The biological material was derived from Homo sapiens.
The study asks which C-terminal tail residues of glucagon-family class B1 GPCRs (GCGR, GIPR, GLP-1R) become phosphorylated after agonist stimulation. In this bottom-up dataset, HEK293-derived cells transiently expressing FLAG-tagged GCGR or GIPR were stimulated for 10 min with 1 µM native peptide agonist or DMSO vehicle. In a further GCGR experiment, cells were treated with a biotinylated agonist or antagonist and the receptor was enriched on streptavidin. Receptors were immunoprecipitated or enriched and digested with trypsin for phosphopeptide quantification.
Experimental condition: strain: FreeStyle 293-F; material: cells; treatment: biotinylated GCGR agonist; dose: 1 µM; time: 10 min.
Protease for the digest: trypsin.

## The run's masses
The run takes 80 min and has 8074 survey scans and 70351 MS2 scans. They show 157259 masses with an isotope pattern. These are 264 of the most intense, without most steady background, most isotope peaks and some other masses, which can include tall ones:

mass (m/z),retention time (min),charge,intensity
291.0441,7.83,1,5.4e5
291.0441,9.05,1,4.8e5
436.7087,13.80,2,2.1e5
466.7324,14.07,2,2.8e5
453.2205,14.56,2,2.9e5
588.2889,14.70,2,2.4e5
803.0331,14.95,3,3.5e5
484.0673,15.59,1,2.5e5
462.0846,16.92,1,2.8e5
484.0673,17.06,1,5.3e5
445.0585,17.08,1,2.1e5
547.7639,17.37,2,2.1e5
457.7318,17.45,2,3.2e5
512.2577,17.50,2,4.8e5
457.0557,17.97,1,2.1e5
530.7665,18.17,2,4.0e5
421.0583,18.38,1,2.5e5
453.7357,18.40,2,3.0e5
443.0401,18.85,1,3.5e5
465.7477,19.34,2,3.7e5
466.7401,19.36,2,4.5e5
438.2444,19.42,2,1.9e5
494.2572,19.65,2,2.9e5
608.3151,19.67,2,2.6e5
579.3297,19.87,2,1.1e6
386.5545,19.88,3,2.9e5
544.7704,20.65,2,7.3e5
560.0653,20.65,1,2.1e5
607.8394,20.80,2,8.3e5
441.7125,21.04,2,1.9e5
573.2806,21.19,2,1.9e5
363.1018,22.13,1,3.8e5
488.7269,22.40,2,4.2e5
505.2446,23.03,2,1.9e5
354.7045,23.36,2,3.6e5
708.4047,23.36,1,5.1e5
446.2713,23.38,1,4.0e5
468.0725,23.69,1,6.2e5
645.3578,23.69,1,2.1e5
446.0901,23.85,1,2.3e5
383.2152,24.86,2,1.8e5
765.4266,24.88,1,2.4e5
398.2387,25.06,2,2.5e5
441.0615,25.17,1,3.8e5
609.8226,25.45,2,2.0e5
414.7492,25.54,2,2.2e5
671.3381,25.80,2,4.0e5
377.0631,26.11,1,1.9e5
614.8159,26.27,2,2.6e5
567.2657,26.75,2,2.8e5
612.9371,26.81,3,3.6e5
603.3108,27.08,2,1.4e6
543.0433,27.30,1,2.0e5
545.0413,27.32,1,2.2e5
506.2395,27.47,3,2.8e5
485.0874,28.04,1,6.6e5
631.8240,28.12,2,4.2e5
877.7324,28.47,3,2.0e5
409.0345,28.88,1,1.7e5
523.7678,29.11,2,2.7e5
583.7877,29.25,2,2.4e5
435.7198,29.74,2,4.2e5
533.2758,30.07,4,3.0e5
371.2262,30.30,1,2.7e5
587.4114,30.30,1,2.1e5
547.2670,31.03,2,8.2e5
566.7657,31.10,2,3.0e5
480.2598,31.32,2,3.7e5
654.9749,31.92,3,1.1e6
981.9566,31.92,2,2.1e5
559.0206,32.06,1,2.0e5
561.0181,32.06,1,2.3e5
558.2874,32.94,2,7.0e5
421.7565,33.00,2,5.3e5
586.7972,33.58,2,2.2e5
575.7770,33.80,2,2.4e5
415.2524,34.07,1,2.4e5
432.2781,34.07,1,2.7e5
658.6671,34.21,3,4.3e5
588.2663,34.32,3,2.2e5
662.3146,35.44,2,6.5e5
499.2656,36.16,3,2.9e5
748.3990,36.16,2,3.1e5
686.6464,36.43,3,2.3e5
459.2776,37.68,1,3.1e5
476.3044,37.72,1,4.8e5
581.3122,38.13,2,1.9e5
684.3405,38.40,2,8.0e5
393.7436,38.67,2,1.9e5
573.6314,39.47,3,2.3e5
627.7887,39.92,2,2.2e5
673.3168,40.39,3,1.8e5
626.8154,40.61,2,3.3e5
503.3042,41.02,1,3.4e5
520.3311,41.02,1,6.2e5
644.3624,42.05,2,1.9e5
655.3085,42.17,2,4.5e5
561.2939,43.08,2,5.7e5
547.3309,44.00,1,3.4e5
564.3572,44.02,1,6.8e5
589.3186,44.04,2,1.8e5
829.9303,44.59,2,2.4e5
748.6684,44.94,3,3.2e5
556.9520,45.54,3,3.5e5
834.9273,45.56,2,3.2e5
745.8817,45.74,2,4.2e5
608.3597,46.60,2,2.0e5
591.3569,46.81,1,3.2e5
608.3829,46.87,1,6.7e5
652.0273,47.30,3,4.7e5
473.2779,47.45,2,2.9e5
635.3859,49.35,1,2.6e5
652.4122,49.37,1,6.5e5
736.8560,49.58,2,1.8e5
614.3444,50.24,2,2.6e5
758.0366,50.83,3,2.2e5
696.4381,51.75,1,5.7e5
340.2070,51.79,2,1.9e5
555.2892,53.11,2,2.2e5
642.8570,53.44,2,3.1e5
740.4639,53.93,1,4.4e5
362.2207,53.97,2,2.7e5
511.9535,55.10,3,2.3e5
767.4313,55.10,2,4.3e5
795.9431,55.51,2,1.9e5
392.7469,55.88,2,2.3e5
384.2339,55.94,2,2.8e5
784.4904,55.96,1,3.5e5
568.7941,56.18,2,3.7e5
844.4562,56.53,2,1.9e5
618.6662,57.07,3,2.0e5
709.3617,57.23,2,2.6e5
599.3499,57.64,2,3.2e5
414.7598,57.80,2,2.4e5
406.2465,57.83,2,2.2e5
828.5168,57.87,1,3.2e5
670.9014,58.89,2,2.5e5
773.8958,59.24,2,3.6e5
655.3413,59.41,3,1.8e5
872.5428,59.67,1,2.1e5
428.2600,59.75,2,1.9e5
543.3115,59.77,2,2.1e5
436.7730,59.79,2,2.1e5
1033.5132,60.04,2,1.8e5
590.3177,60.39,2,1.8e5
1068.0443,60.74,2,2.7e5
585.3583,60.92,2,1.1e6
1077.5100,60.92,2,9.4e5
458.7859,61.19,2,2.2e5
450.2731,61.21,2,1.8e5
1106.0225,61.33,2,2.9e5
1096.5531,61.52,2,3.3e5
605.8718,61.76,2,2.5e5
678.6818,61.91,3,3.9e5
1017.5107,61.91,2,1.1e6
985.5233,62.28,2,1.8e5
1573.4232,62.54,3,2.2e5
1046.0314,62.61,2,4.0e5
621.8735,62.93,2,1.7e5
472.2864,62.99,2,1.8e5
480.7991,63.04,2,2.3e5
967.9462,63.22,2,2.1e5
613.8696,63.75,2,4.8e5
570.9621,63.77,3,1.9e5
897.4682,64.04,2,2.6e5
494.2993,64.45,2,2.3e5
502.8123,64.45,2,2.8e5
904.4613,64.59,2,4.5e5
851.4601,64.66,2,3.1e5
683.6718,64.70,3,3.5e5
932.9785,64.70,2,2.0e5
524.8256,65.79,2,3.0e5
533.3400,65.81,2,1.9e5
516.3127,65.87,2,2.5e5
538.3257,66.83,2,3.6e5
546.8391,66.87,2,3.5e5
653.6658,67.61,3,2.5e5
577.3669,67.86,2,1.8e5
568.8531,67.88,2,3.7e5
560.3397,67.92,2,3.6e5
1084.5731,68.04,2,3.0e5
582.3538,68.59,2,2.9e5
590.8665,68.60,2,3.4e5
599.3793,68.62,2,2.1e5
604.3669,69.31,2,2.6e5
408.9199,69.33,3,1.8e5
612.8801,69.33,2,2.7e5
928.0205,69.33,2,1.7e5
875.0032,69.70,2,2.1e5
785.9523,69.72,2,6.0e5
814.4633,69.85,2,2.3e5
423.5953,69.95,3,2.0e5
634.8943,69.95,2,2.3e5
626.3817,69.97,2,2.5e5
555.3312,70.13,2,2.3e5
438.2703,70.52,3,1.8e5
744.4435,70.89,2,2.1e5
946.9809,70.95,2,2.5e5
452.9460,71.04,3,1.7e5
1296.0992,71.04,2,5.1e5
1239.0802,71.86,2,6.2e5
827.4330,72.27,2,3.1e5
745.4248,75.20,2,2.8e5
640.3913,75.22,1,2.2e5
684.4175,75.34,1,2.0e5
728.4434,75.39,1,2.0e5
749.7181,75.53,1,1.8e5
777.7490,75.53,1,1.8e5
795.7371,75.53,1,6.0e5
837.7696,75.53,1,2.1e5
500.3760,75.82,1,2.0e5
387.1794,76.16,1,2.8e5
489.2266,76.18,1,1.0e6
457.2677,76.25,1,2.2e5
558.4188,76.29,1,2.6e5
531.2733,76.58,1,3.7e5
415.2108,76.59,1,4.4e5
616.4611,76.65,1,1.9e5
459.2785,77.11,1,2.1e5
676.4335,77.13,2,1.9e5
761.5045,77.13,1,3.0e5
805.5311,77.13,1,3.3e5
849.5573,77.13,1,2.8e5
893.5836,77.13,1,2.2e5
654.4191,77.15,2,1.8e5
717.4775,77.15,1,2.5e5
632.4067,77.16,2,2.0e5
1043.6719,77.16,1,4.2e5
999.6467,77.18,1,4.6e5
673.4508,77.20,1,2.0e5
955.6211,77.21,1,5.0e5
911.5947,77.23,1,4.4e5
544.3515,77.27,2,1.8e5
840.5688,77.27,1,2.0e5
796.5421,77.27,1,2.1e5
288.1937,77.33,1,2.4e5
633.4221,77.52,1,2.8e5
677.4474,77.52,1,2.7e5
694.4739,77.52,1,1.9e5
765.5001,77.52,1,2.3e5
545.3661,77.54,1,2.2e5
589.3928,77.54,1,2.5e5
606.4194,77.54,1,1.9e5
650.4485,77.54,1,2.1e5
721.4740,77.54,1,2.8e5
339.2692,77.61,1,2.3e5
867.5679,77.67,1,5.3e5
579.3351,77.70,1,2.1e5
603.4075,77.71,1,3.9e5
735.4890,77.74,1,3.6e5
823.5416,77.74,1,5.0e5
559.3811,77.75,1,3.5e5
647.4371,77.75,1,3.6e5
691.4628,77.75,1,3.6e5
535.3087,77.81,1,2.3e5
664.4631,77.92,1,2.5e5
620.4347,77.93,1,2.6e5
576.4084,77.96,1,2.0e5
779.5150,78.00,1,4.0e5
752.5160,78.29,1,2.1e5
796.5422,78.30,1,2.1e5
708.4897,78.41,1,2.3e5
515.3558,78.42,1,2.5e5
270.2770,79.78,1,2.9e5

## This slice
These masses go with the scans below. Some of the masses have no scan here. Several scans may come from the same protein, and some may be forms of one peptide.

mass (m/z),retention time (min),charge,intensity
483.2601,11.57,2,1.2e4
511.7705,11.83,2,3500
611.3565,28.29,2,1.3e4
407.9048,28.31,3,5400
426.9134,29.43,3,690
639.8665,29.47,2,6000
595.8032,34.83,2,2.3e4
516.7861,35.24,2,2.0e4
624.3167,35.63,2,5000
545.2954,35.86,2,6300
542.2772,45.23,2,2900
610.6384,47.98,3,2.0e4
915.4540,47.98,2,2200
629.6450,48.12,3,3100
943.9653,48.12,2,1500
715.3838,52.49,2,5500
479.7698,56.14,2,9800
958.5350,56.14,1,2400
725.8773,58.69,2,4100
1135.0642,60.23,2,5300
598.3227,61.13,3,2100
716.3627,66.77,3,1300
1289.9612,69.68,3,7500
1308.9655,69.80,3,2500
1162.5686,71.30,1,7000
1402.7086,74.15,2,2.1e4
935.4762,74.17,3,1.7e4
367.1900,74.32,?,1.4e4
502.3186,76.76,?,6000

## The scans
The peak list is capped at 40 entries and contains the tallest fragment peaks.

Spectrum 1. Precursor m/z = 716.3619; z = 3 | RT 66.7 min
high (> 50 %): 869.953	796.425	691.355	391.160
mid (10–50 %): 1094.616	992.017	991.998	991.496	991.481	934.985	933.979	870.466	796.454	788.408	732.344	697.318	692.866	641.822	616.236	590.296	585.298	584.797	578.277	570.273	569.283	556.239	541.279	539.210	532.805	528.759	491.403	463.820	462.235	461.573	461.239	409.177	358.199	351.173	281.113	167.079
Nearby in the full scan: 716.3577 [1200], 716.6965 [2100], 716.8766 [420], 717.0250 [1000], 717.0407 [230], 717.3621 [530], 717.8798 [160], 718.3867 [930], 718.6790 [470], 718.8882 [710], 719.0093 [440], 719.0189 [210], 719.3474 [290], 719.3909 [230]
Fragment matches: 281.113 y2+, 409.177 y3+, 556.239 y4+, 351.173 b3+, 569.283 b5+, 732.344 b6+, 641.822 b11++, 691.355 b12++, 796.425 b14++, 869.953 b15++, 933.979 b16++, 991.496 b17++, 391.160 y3-H2O+, 539.210 y4-NH3+, 991.998 b17++ M+1
Peptide matches:
* NVHFAYPARPEVPIFQDF, very strong

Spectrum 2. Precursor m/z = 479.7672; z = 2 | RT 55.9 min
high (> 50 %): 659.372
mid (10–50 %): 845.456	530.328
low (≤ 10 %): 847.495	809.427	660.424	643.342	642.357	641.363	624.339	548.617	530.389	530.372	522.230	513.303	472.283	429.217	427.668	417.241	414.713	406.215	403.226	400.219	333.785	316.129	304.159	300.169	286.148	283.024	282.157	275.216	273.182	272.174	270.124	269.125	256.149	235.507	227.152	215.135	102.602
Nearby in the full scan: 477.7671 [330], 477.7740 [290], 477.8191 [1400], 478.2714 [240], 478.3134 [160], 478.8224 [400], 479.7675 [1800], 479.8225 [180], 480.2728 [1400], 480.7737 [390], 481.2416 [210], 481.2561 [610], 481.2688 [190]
Fragment matches: 304.159 y2+, 417.241 y3+, 530.328 y4+, 659.372 y5+, 845.456 y6+, 300.169 b2+, 429.217 b3+, 286.148 y2-H2O+, 400.219 y3-NH3+, 513.303 y4-NH3+, 641.363 y5-H2O+, 642.357 y5-NH3+, 414.713 y6-NH3++, 282.157 b2-H2O+, 272.174 a2+, 316.129 int(WE)
Peptide matches:
* LWELLER, very strong

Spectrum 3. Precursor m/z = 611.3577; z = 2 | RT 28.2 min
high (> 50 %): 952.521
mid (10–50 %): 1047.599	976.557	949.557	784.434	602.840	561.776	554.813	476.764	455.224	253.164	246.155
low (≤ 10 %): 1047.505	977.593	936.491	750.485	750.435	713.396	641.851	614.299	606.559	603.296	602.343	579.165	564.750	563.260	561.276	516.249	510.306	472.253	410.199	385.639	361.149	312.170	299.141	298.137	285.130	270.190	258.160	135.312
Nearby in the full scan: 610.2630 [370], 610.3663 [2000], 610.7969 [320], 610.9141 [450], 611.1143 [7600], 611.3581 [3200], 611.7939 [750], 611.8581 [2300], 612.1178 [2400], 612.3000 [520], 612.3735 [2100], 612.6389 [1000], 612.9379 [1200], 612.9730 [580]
Fragment matches: 246.155 y2+, 472.253 y4+, 713.396 y7+, 784.434 y8+, 952.521 y10+, 476.764 y10++, 554.813 y11++, 270.190 b2+, 976.557 b10+, 1047.599 b11+, 455.224 y4-NH3+, 253.164 b2-NH3+, 602.343 precursor-H2O++, 602.840 precursor-NH3++, 298.137 int(PEA)
Peptide matches:
* LRPAAAGLPEAR, very strong

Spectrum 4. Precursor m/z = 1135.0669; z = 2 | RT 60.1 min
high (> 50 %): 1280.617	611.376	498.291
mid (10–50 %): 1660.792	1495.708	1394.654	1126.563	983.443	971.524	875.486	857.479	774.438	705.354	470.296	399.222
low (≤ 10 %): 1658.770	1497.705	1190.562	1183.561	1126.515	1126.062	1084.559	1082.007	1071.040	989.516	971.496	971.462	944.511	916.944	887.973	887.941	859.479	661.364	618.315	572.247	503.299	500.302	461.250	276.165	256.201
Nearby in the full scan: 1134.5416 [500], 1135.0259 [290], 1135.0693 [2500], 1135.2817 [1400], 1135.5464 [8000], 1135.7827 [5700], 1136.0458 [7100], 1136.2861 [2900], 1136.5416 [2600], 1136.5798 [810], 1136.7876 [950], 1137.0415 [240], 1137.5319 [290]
Fragment matches: 276.165 y2+, 503.299 y4+, 618.315 y5+, 705.354 y6+, 983.443 y8+, 1183.561 y10+, 1280.617 y11+, 1394.654 y12+, 1495.708 y13+, 1658.770 y14+, 399.222 b3+, 498.291 b4+, 611.376 b5+, 774.438 b6+, 875.486 b7+, 989.516 b8+, 857.479 b7-H2O+, 971.524 b8-H2O+, 256.201 a2+, 470.296 a4+, 1126.062 precursor-H2O++, 1126.563 precursor-NH3++
Peptide matches:
* [+57.0215]-IIDVIYTNPTVDYSDNLTR, moderate

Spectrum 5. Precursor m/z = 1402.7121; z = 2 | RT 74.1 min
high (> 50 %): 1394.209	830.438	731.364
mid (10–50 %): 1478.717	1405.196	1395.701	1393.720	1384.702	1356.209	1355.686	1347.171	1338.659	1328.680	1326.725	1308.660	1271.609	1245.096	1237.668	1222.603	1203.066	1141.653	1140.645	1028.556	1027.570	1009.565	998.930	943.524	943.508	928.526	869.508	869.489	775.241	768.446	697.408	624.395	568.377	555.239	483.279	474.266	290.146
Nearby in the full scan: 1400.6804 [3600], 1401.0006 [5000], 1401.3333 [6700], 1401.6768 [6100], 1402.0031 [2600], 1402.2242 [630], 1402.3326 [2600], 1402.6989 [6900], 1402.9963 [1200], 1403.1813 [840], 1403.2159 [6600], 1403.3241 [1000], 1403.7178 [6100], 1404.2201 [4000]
Fragment matches: 290.146 y2+, 474.266 y4+, 731.364 y6+, 830.438 y7+, 943.524 y8+, 1478.717 y12+, 568.377 b5+, 697.408 b6+, 768.446 b7+, 869.489 b8+, 1027.570 b10+, 1140.645 b11+, 1326.725 b13+, 1009.565 b10-H2O+, 1237.668 b12-H2O+, 1393.720 precursor-H2O++, 1394.209 precursor-NH3++, 1141.653 b11+ M+1
Peptide matches:
* ILLLDEATSALDAENEYLVQEALDR, very strong

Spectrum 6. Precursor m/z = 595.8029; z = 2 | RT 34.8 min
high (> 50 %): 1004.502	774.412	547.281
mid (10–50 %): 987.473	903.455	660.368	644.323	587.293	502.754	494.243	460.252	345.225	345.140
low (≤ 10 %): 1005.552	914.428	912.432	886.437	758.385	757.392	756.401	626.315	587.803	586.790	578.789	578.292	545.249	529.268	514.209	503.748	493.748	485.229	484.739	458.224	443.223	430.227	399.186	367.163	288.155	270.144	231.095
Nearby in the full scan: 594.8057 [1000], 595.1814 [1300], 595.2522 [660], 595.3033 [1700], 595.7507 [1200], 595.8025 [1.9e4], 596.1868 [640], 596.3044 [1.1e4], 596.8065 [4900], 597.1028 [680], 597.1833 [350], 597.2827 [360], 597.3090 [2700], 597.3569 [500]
Fragment matches: 345.225 y3+, 460.252 y4+, 547.281 y5+, 660.368 y6+, 774.412 y7+, 903.455 y8+, 1004.502 y9+, 502.754 y9++, 288.155 b3+, 644.323 b6+, 443.223 y4-NH3+, 529.268 y5-H2O+, 756.401 y7-H2O+, 757.392 y7-NH3+, 987.473 y9-NH3+, 493.748 y9-H2O++, 494.243 y9-NH3++, 270.144 b3-H2O+, 399.186 b4-H2O+, 514.209 b5-NH3+, 626.315 b6-H2O+, 587.293 precursor-NH3++, 231.095 int(TE), 345.140 int(TEN), 458.224 int(TENL)
Peptide matches:
* SVTENLSDGLR, very strong

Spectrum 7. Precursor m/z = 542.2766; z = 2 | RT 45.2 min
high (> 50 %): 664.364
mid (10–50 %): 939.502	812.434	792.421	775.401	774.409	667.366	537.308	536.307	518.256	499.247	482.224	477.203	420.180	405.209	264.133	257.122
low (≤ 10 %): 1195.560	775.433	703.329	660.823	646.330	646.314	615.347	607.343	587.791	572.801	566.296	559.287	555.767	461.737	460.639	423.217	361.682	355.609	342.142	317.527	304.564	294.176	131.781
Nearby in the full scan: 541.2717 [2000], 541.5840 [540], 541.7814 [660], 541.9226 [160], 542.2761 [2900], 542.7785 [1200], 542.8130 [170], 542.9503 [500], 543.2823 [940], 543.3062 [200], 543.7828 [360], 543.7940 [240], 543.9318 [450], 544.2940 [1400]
Fragment matches: 294.176 y2+, 423.217 y3+, 536.307 y4+, 607.343 y5+, 664.364 y6+, 792.421 y7+, 939.502 y8+, 420.180 b3+, 477.203 b4+, 405.209 y3-H2O+, 774.409 y7-H2O+, 775.401 y7-NH3+, 461.737 y8-NH3++, 264.133 a2+, 257.122 int(QGA)
Peptide matches:
* [+57.0215]-SFQGALEFK, strong

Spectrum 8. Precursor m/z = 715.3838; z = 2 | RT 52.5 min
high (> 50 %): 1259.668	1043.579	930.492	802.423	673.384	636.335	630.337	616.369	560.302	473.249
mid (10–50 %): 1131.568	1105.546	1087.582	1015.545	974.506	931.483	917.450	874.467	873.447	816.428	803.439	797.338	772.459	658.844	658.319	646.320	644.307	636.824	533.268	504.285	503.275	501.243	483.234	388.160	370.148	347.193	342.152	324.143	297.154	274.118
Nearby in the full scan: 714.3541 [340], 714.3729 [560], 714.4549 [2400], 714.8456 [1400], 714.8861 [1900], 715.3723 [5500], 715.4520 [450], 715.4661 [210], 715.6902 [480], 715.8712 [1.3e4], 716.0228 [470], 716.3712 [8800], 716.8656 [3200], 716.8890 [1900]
Fragment matches: 616.369 y5+, 772.459 y7+, 1015.545 y9+, 1259.668 y11+, 630.337 y11++, 658.319 b5+, 644.307 int(PFNEGV)
Peptide matches:
* [+57.0215]-LPFNEGVILNEK, weak

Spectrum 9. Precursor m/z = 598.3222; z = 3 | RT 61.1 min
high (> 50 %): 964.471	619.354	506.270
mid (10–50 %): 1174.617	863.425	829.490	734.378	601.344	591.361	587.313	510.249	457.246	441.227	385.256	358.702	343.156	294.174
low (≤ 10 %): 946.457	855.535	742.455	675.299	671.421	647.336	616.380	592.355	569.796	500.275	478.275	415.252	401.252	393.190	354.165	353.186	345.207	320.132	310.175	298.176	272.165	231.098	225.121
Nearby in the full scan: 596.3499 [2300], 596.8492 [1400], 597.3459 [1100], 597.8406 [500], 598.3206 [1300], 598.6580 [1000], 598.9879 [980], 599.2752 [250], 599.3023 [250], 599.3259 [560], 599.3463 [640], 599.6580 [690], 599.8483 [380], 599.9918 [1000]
Fragment matches: 385.256 y3+, 500.275 y4+, 587.313 y5+, 734.378 y6+, 863.425 y7+, 964.471 y8+, 1174.617 y10+, 393.190 b4+, 506.270 b5+, 619.354 b6+, 358.702 b7++, 829.490 b8+, 415.252 b8++, 647.336 b12++, 946.457 y8-H2O+, 601.344 b6-H2O+, 478.275 a5+, 591.361 a6+, 231.098 int(TE), 298.176 int(SPI)
Peptide matches:
* HASPILPITEFSDIPR, very strong

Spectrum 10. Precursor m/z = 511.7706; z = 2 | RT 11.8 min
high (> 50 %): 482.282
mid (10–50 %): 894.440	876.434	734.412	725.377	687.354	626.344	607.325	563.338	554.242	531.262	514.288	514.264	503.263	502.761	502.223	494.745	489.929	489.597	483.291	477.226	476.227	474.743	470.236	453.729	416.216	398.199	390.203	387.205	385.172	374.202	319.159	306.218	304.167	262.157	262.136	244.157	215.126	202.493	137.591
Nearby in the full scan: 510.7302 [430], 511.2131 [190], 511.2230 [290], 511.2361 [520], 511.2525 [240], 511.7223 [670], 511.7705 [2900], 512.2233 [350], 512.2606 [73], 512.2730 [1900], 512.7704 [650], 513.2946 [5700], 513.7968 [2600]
Fragment matches: none
Peptide matches: none found

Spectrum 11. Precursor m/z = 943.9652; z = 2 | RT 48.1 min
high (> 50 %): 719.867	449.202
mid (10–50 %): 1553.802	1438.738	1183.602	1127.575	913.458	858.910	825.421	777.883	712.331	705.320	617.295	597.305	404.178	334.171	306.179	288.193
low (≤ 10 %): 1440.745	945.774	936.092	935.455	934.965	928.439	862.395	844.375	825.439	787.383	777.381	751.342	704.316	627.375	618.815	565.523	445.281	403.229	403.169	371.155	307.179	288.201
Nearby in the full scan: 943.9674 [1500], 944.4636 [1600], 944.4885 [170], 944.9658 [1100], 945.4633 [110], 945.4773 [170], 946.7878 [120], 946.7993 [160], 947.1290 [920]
Fragment matches: 288.201 y2+, 403.229 y3+, 597.305 y5+, 712.331 y6+, 825.421 y7+, 1183.602 y11+, 1438.738 y14+, 719.867 y14++, 777.381 y15++, 858.910 y16++, 334.171 b2+, 449.202 b3+, 617.295 b5+, 704.316 b6+, 862.395 b8+, 844.375 b8-H2O+, 306.179 a2+, 934.965 precursor-H2O++, 935.455 precursor-NH3++, 371.155 int(DPAS)
Peptide matches:
* [+57.0215]-LYDPASGTISLDGHDIR, strong

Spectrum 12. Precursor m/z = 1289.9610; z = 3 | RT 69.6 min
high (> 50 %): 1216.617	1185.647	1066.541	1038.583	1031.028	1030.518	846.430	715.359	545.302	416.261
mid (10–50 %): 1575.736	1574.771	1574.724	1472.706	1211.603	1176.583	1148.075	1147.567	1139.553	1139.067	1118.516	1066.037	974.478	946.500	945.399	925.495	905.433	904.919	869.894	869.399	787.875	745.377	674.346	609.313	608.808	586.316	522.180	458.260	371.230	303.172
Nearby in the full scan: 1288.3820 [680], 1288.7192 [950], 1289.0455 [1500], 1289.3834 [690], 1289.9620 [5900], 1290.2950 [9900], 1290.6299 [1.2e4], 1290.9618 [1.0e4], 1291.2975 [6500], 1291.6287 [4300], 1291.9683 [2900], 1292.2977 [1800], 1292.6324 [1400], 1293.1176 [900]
Fragment matches: 303.172 y2+, 416.261 y3+, 545.302 y4+, 674.346 y5+, 745.377 y6+, 846.430 y7+, 1216.617 y11+, 608.808 y11++, 1574.724 y15+, 787.875 y15++, 869.399 y16++, 904.919 y17++, 1118.516 y21++, 371.230 b4+, 458.260 b5+, 586.316 b6+, 715.359 b7+, 925.495 b9+, 1038.583 b10+, 1185.647 b11+, 609.313 y11++ M+1, 869.894 y16++ M+1, 1575.736 y15+ M+1
Peptide matches:
* IGTVSQEPILFSC[+57.0215]SIAENIAYGADDPSSVTAEEIQR, very strong

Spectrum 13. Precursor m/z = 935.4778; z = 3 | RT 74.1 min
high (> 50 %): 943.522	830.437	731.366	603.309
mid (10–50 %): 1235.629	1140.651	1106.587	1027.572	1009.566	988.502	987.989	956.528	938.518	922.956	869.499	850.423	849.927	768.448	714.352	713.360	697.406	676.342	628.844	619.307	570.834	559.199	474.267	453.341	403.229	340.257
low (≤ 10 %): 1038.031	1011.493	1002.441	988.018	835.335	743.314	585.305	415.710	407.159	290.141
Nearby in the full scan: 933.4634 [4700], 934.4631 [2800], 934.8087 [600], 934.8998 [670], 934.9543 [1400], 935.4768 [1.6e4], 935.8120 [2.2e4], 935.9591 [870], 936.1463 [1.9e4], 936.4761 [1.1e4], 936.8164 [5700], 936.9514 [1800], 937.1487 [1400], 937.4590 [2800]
The same neutral mass as scan 5, in a different charge state and at about the same time. Recurring here: that scan's b8+, b10+, b11+, y2+, y4+, y6+, y7+ and y8+.
Fragment matches: 290.141 y2+, 403.229 y3+, 474.267 y4+, 603.309 y5+, 731.366 y6+, 830.437 y7+, 943.522 y8+, 1106.587 y9+, 1235.629 y10+, 340.257 b3+, 453.341 b4+, 697.406 b6+, 768.448 b7+, 869.499 b8+, 956.528 b9+, 1027.572 b10+, 1140.651 b11+, 585.305 y5-H2O+, 713.360 y6-H2O+, 938.518 b9-H2O+, 1009.566 b10-H2O+
Peptide matches:
* ILLLDEATSALDAENEYLVQEALDR, very strong

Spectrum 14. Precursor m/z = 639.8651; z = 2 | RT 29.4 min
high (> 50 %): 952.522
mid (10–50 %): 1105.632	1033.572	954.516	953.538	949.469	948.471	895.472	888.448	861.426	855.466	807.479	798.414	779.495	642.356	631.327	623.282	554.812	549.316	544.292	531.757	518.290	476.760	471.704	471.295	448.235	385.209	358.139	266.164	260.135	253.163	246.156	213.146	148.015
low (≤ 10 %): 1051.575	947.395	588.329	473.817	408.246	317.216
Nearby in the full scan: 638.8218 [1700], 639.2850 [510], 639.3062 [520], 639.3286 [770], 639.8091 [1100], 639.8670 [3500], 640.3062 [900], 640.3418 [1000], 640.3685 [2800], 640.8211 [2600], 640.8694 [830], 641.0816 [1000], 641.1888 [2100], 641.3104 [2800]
Relative to scan 3, the neutral mass is about 57.01 Da heavier. The peaks in common include that scan's y2+, y10+, y10++ and y11++. Shifted by that mass: that scan's b10+ to 1033.572.
Fragment matches: 246.156 y2+, 642.356 y6+, 855.466 y9+, 952.522 y10+, 476.760 y10++, 554.812 y11++, 807.479 b8+, 1033.572 b10+, 549.316 b5-NH3+, 544.292 b11-NH3++
Peptide matches:
* [+57.0215]-LRPAAAGLPEAR, strong

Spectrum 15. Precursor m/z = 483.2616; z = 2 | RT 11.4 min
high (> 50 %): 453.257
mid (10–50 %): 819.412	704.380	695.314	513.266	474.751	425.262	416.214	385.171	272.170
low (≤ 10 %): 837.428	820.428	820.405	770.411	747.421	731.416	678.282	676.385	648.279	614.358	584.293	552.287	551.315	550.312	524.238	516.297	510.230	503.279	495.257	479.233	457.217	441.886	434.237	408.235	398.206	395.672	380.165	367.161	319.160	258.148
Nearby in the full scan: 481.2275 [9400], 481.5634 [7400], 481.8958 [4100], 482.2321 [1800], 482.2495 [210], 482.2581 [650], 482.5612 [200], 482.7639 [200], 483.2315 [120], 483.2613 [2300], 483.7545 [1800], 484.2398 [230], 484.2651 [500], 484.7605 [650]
Fragment matches: 319.160 y3+, 416.214 y4+, 513.266 y5+, 584.293 y6+, 453.257 b5+, 550.312 b6+, 704.380 b8+, 819.412 b9+, 398.206 y4-H2O+, 495.257 y5-H2O+, 425.262 a5+, 676.385 a8+, 474.751 precursor-NH3++, 367.161 int(PPGD), 434.237 int(PAAPP)
Peptide matches:
* RGPAAPPGDK, very strong

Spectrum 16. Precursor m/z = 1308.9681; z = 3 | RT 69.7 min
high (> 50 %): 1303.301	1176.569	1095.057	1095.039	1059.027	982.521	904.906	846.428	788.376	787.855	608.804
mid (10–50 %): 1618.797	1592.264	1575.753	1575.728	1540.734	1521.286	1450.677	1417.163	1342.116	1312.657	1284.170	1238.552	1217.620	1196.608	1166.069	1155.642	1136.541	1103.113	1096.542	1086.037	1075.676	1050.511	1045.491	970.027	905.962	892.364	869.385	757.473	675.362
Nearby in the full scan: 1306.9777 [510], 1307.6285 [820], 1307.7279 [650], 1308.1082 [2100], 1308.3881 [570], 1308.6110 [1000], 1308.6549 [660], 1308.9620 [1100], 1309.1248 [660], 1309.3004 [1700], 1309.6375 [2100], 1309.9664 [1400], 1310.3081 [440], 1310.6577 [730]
Fragment matches: 846.428 y7+, 608.804 y11++, 787.855 y15++, 869.385 y16++, 904.906 y17++, 1342.116 y25++, 982.521 b9+, 1166.069 y22-H2O++, 1312.657 b12-NH3+, 1303.301 precursor-NH3+++
Peptide matches:
* [+57.0215]-IGTVSQEPILFSC[+57.0215]SIAENIAYGADDPSSVTAEEIQR, weak

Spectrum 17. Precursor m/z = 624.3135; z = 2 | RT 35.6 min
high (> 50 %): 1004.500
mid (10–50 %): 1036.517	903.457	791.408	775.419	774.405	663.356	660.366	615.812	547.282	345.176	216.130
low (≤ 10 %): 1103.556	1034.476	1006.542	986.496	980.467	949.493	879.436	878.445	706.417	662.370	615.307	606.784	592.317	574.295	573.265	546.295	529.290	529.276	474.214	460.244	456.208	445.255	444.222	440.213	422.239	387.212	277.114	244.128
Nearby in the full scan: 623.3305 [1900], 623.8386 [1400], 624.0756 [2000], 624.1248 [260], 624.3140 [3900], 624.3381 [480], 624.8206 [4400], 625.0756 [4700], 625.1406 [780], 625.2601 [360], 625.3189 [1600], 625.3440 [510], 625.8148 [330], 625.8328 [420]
Against scan 6, the neutral mass is about 57.02 Da heavier. Recurring here: that scan's y4+, y5+, y6+, y7+, y8+ and y9+. Moved by the same mass: scan 6's b3+ to 345.176.
Fragment matches: 460.244 y4+, 547.282 y5+, 660.366 y6+, 774.405 y7+, 903.457 y8+, 1004.500 y9+, 1103.556 y10+, 244.128 b2+, 345.176 b3+, 474.214 b4+, 529.276 y5-H2O+, 986.496 y9-H2O+, 456.208 b4-H2O+, 615.307 precursor-H2O++, 615.812 precursor-NH3++
Peptide matches:
* [+57.0215]-SVTENLSDGLR, moderate

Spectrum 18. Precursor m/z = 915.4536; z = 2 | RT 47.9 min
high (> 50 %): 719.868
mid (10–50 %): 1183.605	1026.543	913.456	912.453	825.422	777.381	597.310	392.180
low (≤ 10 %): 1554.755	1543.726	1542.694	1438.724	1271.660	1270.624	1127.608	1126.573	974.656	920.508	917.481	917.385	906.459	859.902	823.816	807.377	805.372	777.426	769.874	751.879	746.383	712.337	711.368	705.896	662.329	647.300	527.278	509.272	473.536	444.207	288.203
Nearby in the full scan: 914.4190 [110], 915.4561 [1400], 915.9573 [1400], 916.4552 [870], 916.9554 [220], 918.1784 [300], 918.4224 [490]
Compared with scan 11, this peptide measures about 57.02 Da lighter. Shared peaks include scan 11's y2+, y5+, y6+, y7+, y11+, y14+, y14++ and y15++. Shifted by that mass: that scan's b3+ to 392.180, b6+ to 647.300, b8+ to 805.372.
Fragment matches: 288.203 y2+, 597.310 y5+, 712.337 y6+, 825.422 y7+, 912.453 y8+, 1183.605 y11+, 1438.724 y14+, 719.868 y14++, 777.381 y15++, 392.180 b3+, 647.300 b6+, 805.372 b8+, 1542.694 b15+, 527.278 int(PASGTI)
Peptide matches:
* LYDPASGTISLDGHDIR, very strong

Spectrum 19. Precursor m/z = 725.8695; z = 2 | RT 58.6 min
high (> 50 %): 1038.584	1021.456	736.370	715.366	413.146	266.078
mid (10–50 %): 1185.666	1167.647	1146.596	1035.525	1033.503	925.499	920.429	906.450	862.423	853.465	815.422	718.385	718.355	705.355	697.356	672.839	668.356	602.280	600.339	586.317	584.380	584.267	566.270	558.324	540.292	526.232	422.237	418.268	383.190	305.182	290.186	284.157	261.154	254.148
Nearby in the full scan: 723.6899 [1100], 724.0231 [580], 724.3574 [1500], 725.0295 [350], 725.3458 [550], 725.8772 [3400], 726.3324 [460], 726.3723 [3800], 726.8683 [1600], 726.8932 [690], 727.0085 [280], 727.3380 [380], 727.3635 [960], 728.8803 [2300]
Against scan 12, the neutral mass is about 2417.14 Da lighter. Recurring here: that scan's b6+, b7+, b9+, b10+ and b11+.
Fragment matches: 266.078 y2+, 413.146 y3+, 526.232 y4+, 736.370 y6+, 586.317 b6+, 715.366 b7+, 925.499 b9+, 1038.584 b10+, 1185.666 b11+, 718.355 y6-H2O+, 254.148 b3-H2O+, 697.356 b7-H2O+, 1167.647 b11-H2O+, 558.324 a6+
Peptide matches:
* IGTVSQEPILFSC[+57.0215], moderate

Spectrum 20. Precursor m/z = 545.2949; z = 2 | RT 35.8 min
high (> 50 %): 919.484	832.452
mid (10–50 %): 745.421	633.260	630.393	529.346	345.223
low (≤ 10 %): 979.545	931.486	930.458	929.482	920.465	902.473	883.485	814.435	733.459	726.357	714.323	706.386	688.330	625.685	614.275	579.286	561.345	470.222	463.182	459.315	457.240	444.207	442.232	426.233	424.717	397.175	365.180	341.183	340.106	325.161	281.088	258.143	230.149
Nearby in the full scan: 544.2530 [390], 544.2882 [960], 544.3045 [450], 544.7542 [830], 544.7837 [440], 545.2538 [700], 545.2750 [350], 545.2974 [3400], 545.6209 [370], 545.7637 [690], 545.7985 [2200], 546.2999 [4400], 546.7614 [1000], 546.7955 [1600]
Fragment matches: 345.223 y3+, 529.346 y5+, 630.393 y6+, 745.421 y7+, 832.452 y8+, 919.484 y9+, 258.143 b2+, 814.435 y8-H2O+, 614.275 b6-H2O+, 230.149 a2+
Peptide matches:
* [+57.0215]-LSSDTALLGR, strong

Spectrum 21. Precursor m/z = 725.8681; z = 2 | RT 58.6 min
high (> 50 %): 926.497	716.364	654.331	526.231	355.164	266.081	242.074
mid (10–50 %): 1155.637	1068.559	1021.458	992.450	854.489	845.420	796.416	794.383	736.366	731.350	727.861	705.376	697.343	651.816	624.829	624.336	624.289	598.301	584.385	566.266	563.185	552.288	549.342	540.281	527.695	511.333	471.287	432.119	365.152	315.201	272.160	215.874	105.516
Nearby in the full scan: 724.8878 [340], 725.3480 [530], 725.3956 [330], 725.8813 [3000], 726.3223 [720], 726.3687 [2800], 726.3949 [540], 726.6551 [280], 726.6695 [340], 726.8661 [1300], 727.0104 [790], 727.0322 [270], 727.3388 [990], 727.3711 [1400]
Fragment matches: 266.081 y2+, 526.231 y4+, 736.366 y6+, 272.160 b3+, 697.343 b7-H2O+
Peptide matches:
* IGTVSQEPILFSC[+57.0215], moderate

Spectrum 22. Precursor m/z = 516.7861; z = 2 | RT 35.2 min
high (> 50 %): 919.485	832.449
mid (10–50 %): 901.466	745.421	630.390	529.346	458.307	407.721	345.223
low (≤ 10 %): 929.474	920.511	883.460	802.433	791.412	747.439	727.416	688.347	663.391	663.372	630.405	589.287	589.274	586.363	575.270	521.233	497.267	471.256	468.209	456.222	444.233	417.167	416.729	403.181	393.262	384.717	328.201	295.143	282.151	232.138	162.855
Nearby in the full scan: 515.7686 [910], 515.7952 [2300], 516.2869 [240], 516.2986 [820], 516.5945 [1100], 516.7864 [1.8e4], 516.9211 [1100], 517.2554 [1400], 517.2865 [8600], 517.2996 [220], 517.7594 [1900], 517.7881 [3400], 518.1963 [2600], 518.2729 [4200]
Compared with scan 20, this peptide measures about 57.02 Da lighter. Recurring here: that scan's y3+, y5+, y6+, y7+, y8+ and y9+.
Fragment matches: 232.138 y2+, 345.223 y3+, 458.307 y4+, 529.346 y5+, 630.390 y6+, 745.421 y7+, 832.449 y8+, 416.729 y8++, 919.485 y9+, 403.181 b4+, 575.270 b6+, 688.347 b7+, 328.201 y3-NH3+, 727.416 y7-H2O+, 407.721 y8-H2O++, 901.466 y9-H2O+
Peptide matches:
* LSSDTALLGR, very strong

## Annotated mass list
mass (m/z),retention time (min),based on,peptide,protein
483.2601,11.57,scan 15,RGPAAPPGDK,ABCB10
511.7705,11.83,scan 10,unknown,-
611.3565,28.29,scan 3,LRPAAAGLPEAR,ABCB10
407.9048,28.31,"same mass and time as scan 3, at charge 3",LRPAAAGLPEAR,ABCB10
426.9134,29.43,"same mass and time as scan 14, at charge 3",[+57.0215]-LRPAAAGLPEAR,ABCB10
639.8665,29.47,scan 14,[+57.0215]-LRPAAAGLPEAR,ABCB10
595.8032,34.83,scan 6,SVTENLSDGLR,ABCB10
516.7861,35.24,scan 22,LSSDTALLGR,ABCB10
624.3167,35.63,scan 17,[+57.0215]-SVTENLSDGLR (uncertain),"ABCB10, if the peptide is right"
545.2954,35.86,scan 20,[+57.0215]-LSSDTALLGR,ABCB10
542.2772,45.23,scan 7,[+57.0215]-SFQGALEFK,ABCB10
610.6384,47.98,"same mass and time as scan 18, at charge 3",LYDPASGTISLDGHDIR,ABCB10
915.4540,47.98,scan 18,LYDPASGTISLDGHDIR,ABCB10
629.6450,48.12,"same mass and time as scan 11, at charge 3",[+57.0215]-LYDPASGTISLDGHDIR,ABCB10
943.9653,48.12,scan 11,[+57.0215]-LYDPASGTISLDGHDIR,ABCB10
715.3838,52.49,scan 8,[+57.0215]-LPFNEGVILNEK (only a guess),"ABCB10, if the peptide is right"
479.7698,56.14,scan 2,LWELLER,ABCB10 (or a close relative)
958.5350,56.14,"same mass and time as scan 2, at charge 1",LWELLER,ABCB10 (or a close relative)
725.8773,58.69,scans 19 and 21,IGTVSQEPILFSC[+57.0215] (uncertain),"ABCB10, if the peptide is right"
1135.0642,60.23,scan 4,[+57.0215]-IIDVIYTNPTVDYSDNLTR (uncertain),"ABCB10, if the peptide is right"
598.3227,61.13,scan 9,HASPILPITEFSDIPR,TMPO
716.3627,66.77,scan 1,NVHFAYPARPEVPIFQDF,ABCB10
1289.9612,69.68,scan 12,IGTVSQEPILFSC[+57.0215]SIAENIAYGADDPSSVTAEEIQR,ABCB10
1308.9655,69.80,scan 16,[+57.0215]-IGTVSQEPILFSC[+57.0215]SIAENIAYGADDPSSVTAEEIQR (only a guess),"ABCB10, if the peptide is right"
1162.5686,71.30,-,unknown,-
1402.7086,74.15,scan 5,ILLLDEATSALDAENEYLVQEALDR,ABCB10
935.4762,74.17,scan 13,ILLLDEATSALDAENEYLVQEALDR,ABCB10
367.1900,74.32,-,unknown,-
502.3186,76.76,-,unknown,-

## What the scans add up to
- Scans 1, 2, 3, 5, 6, 7, 11, 12, 13, 14, 15, 18, 20 and 22: 10 peptides of ATP-binding cassette sub-family B member 10, mitochondrial (ABCB10, Q9NRK6). These scans cover residues 135-144, 147-158, 275-295, 465-471, 487-513, 543-559, 570-605 and 654-678 of its 738 residues. 1 of the peptides could also come from a close relative. Scans 4, 8, 16, 17, 19 and 21 may belong here too.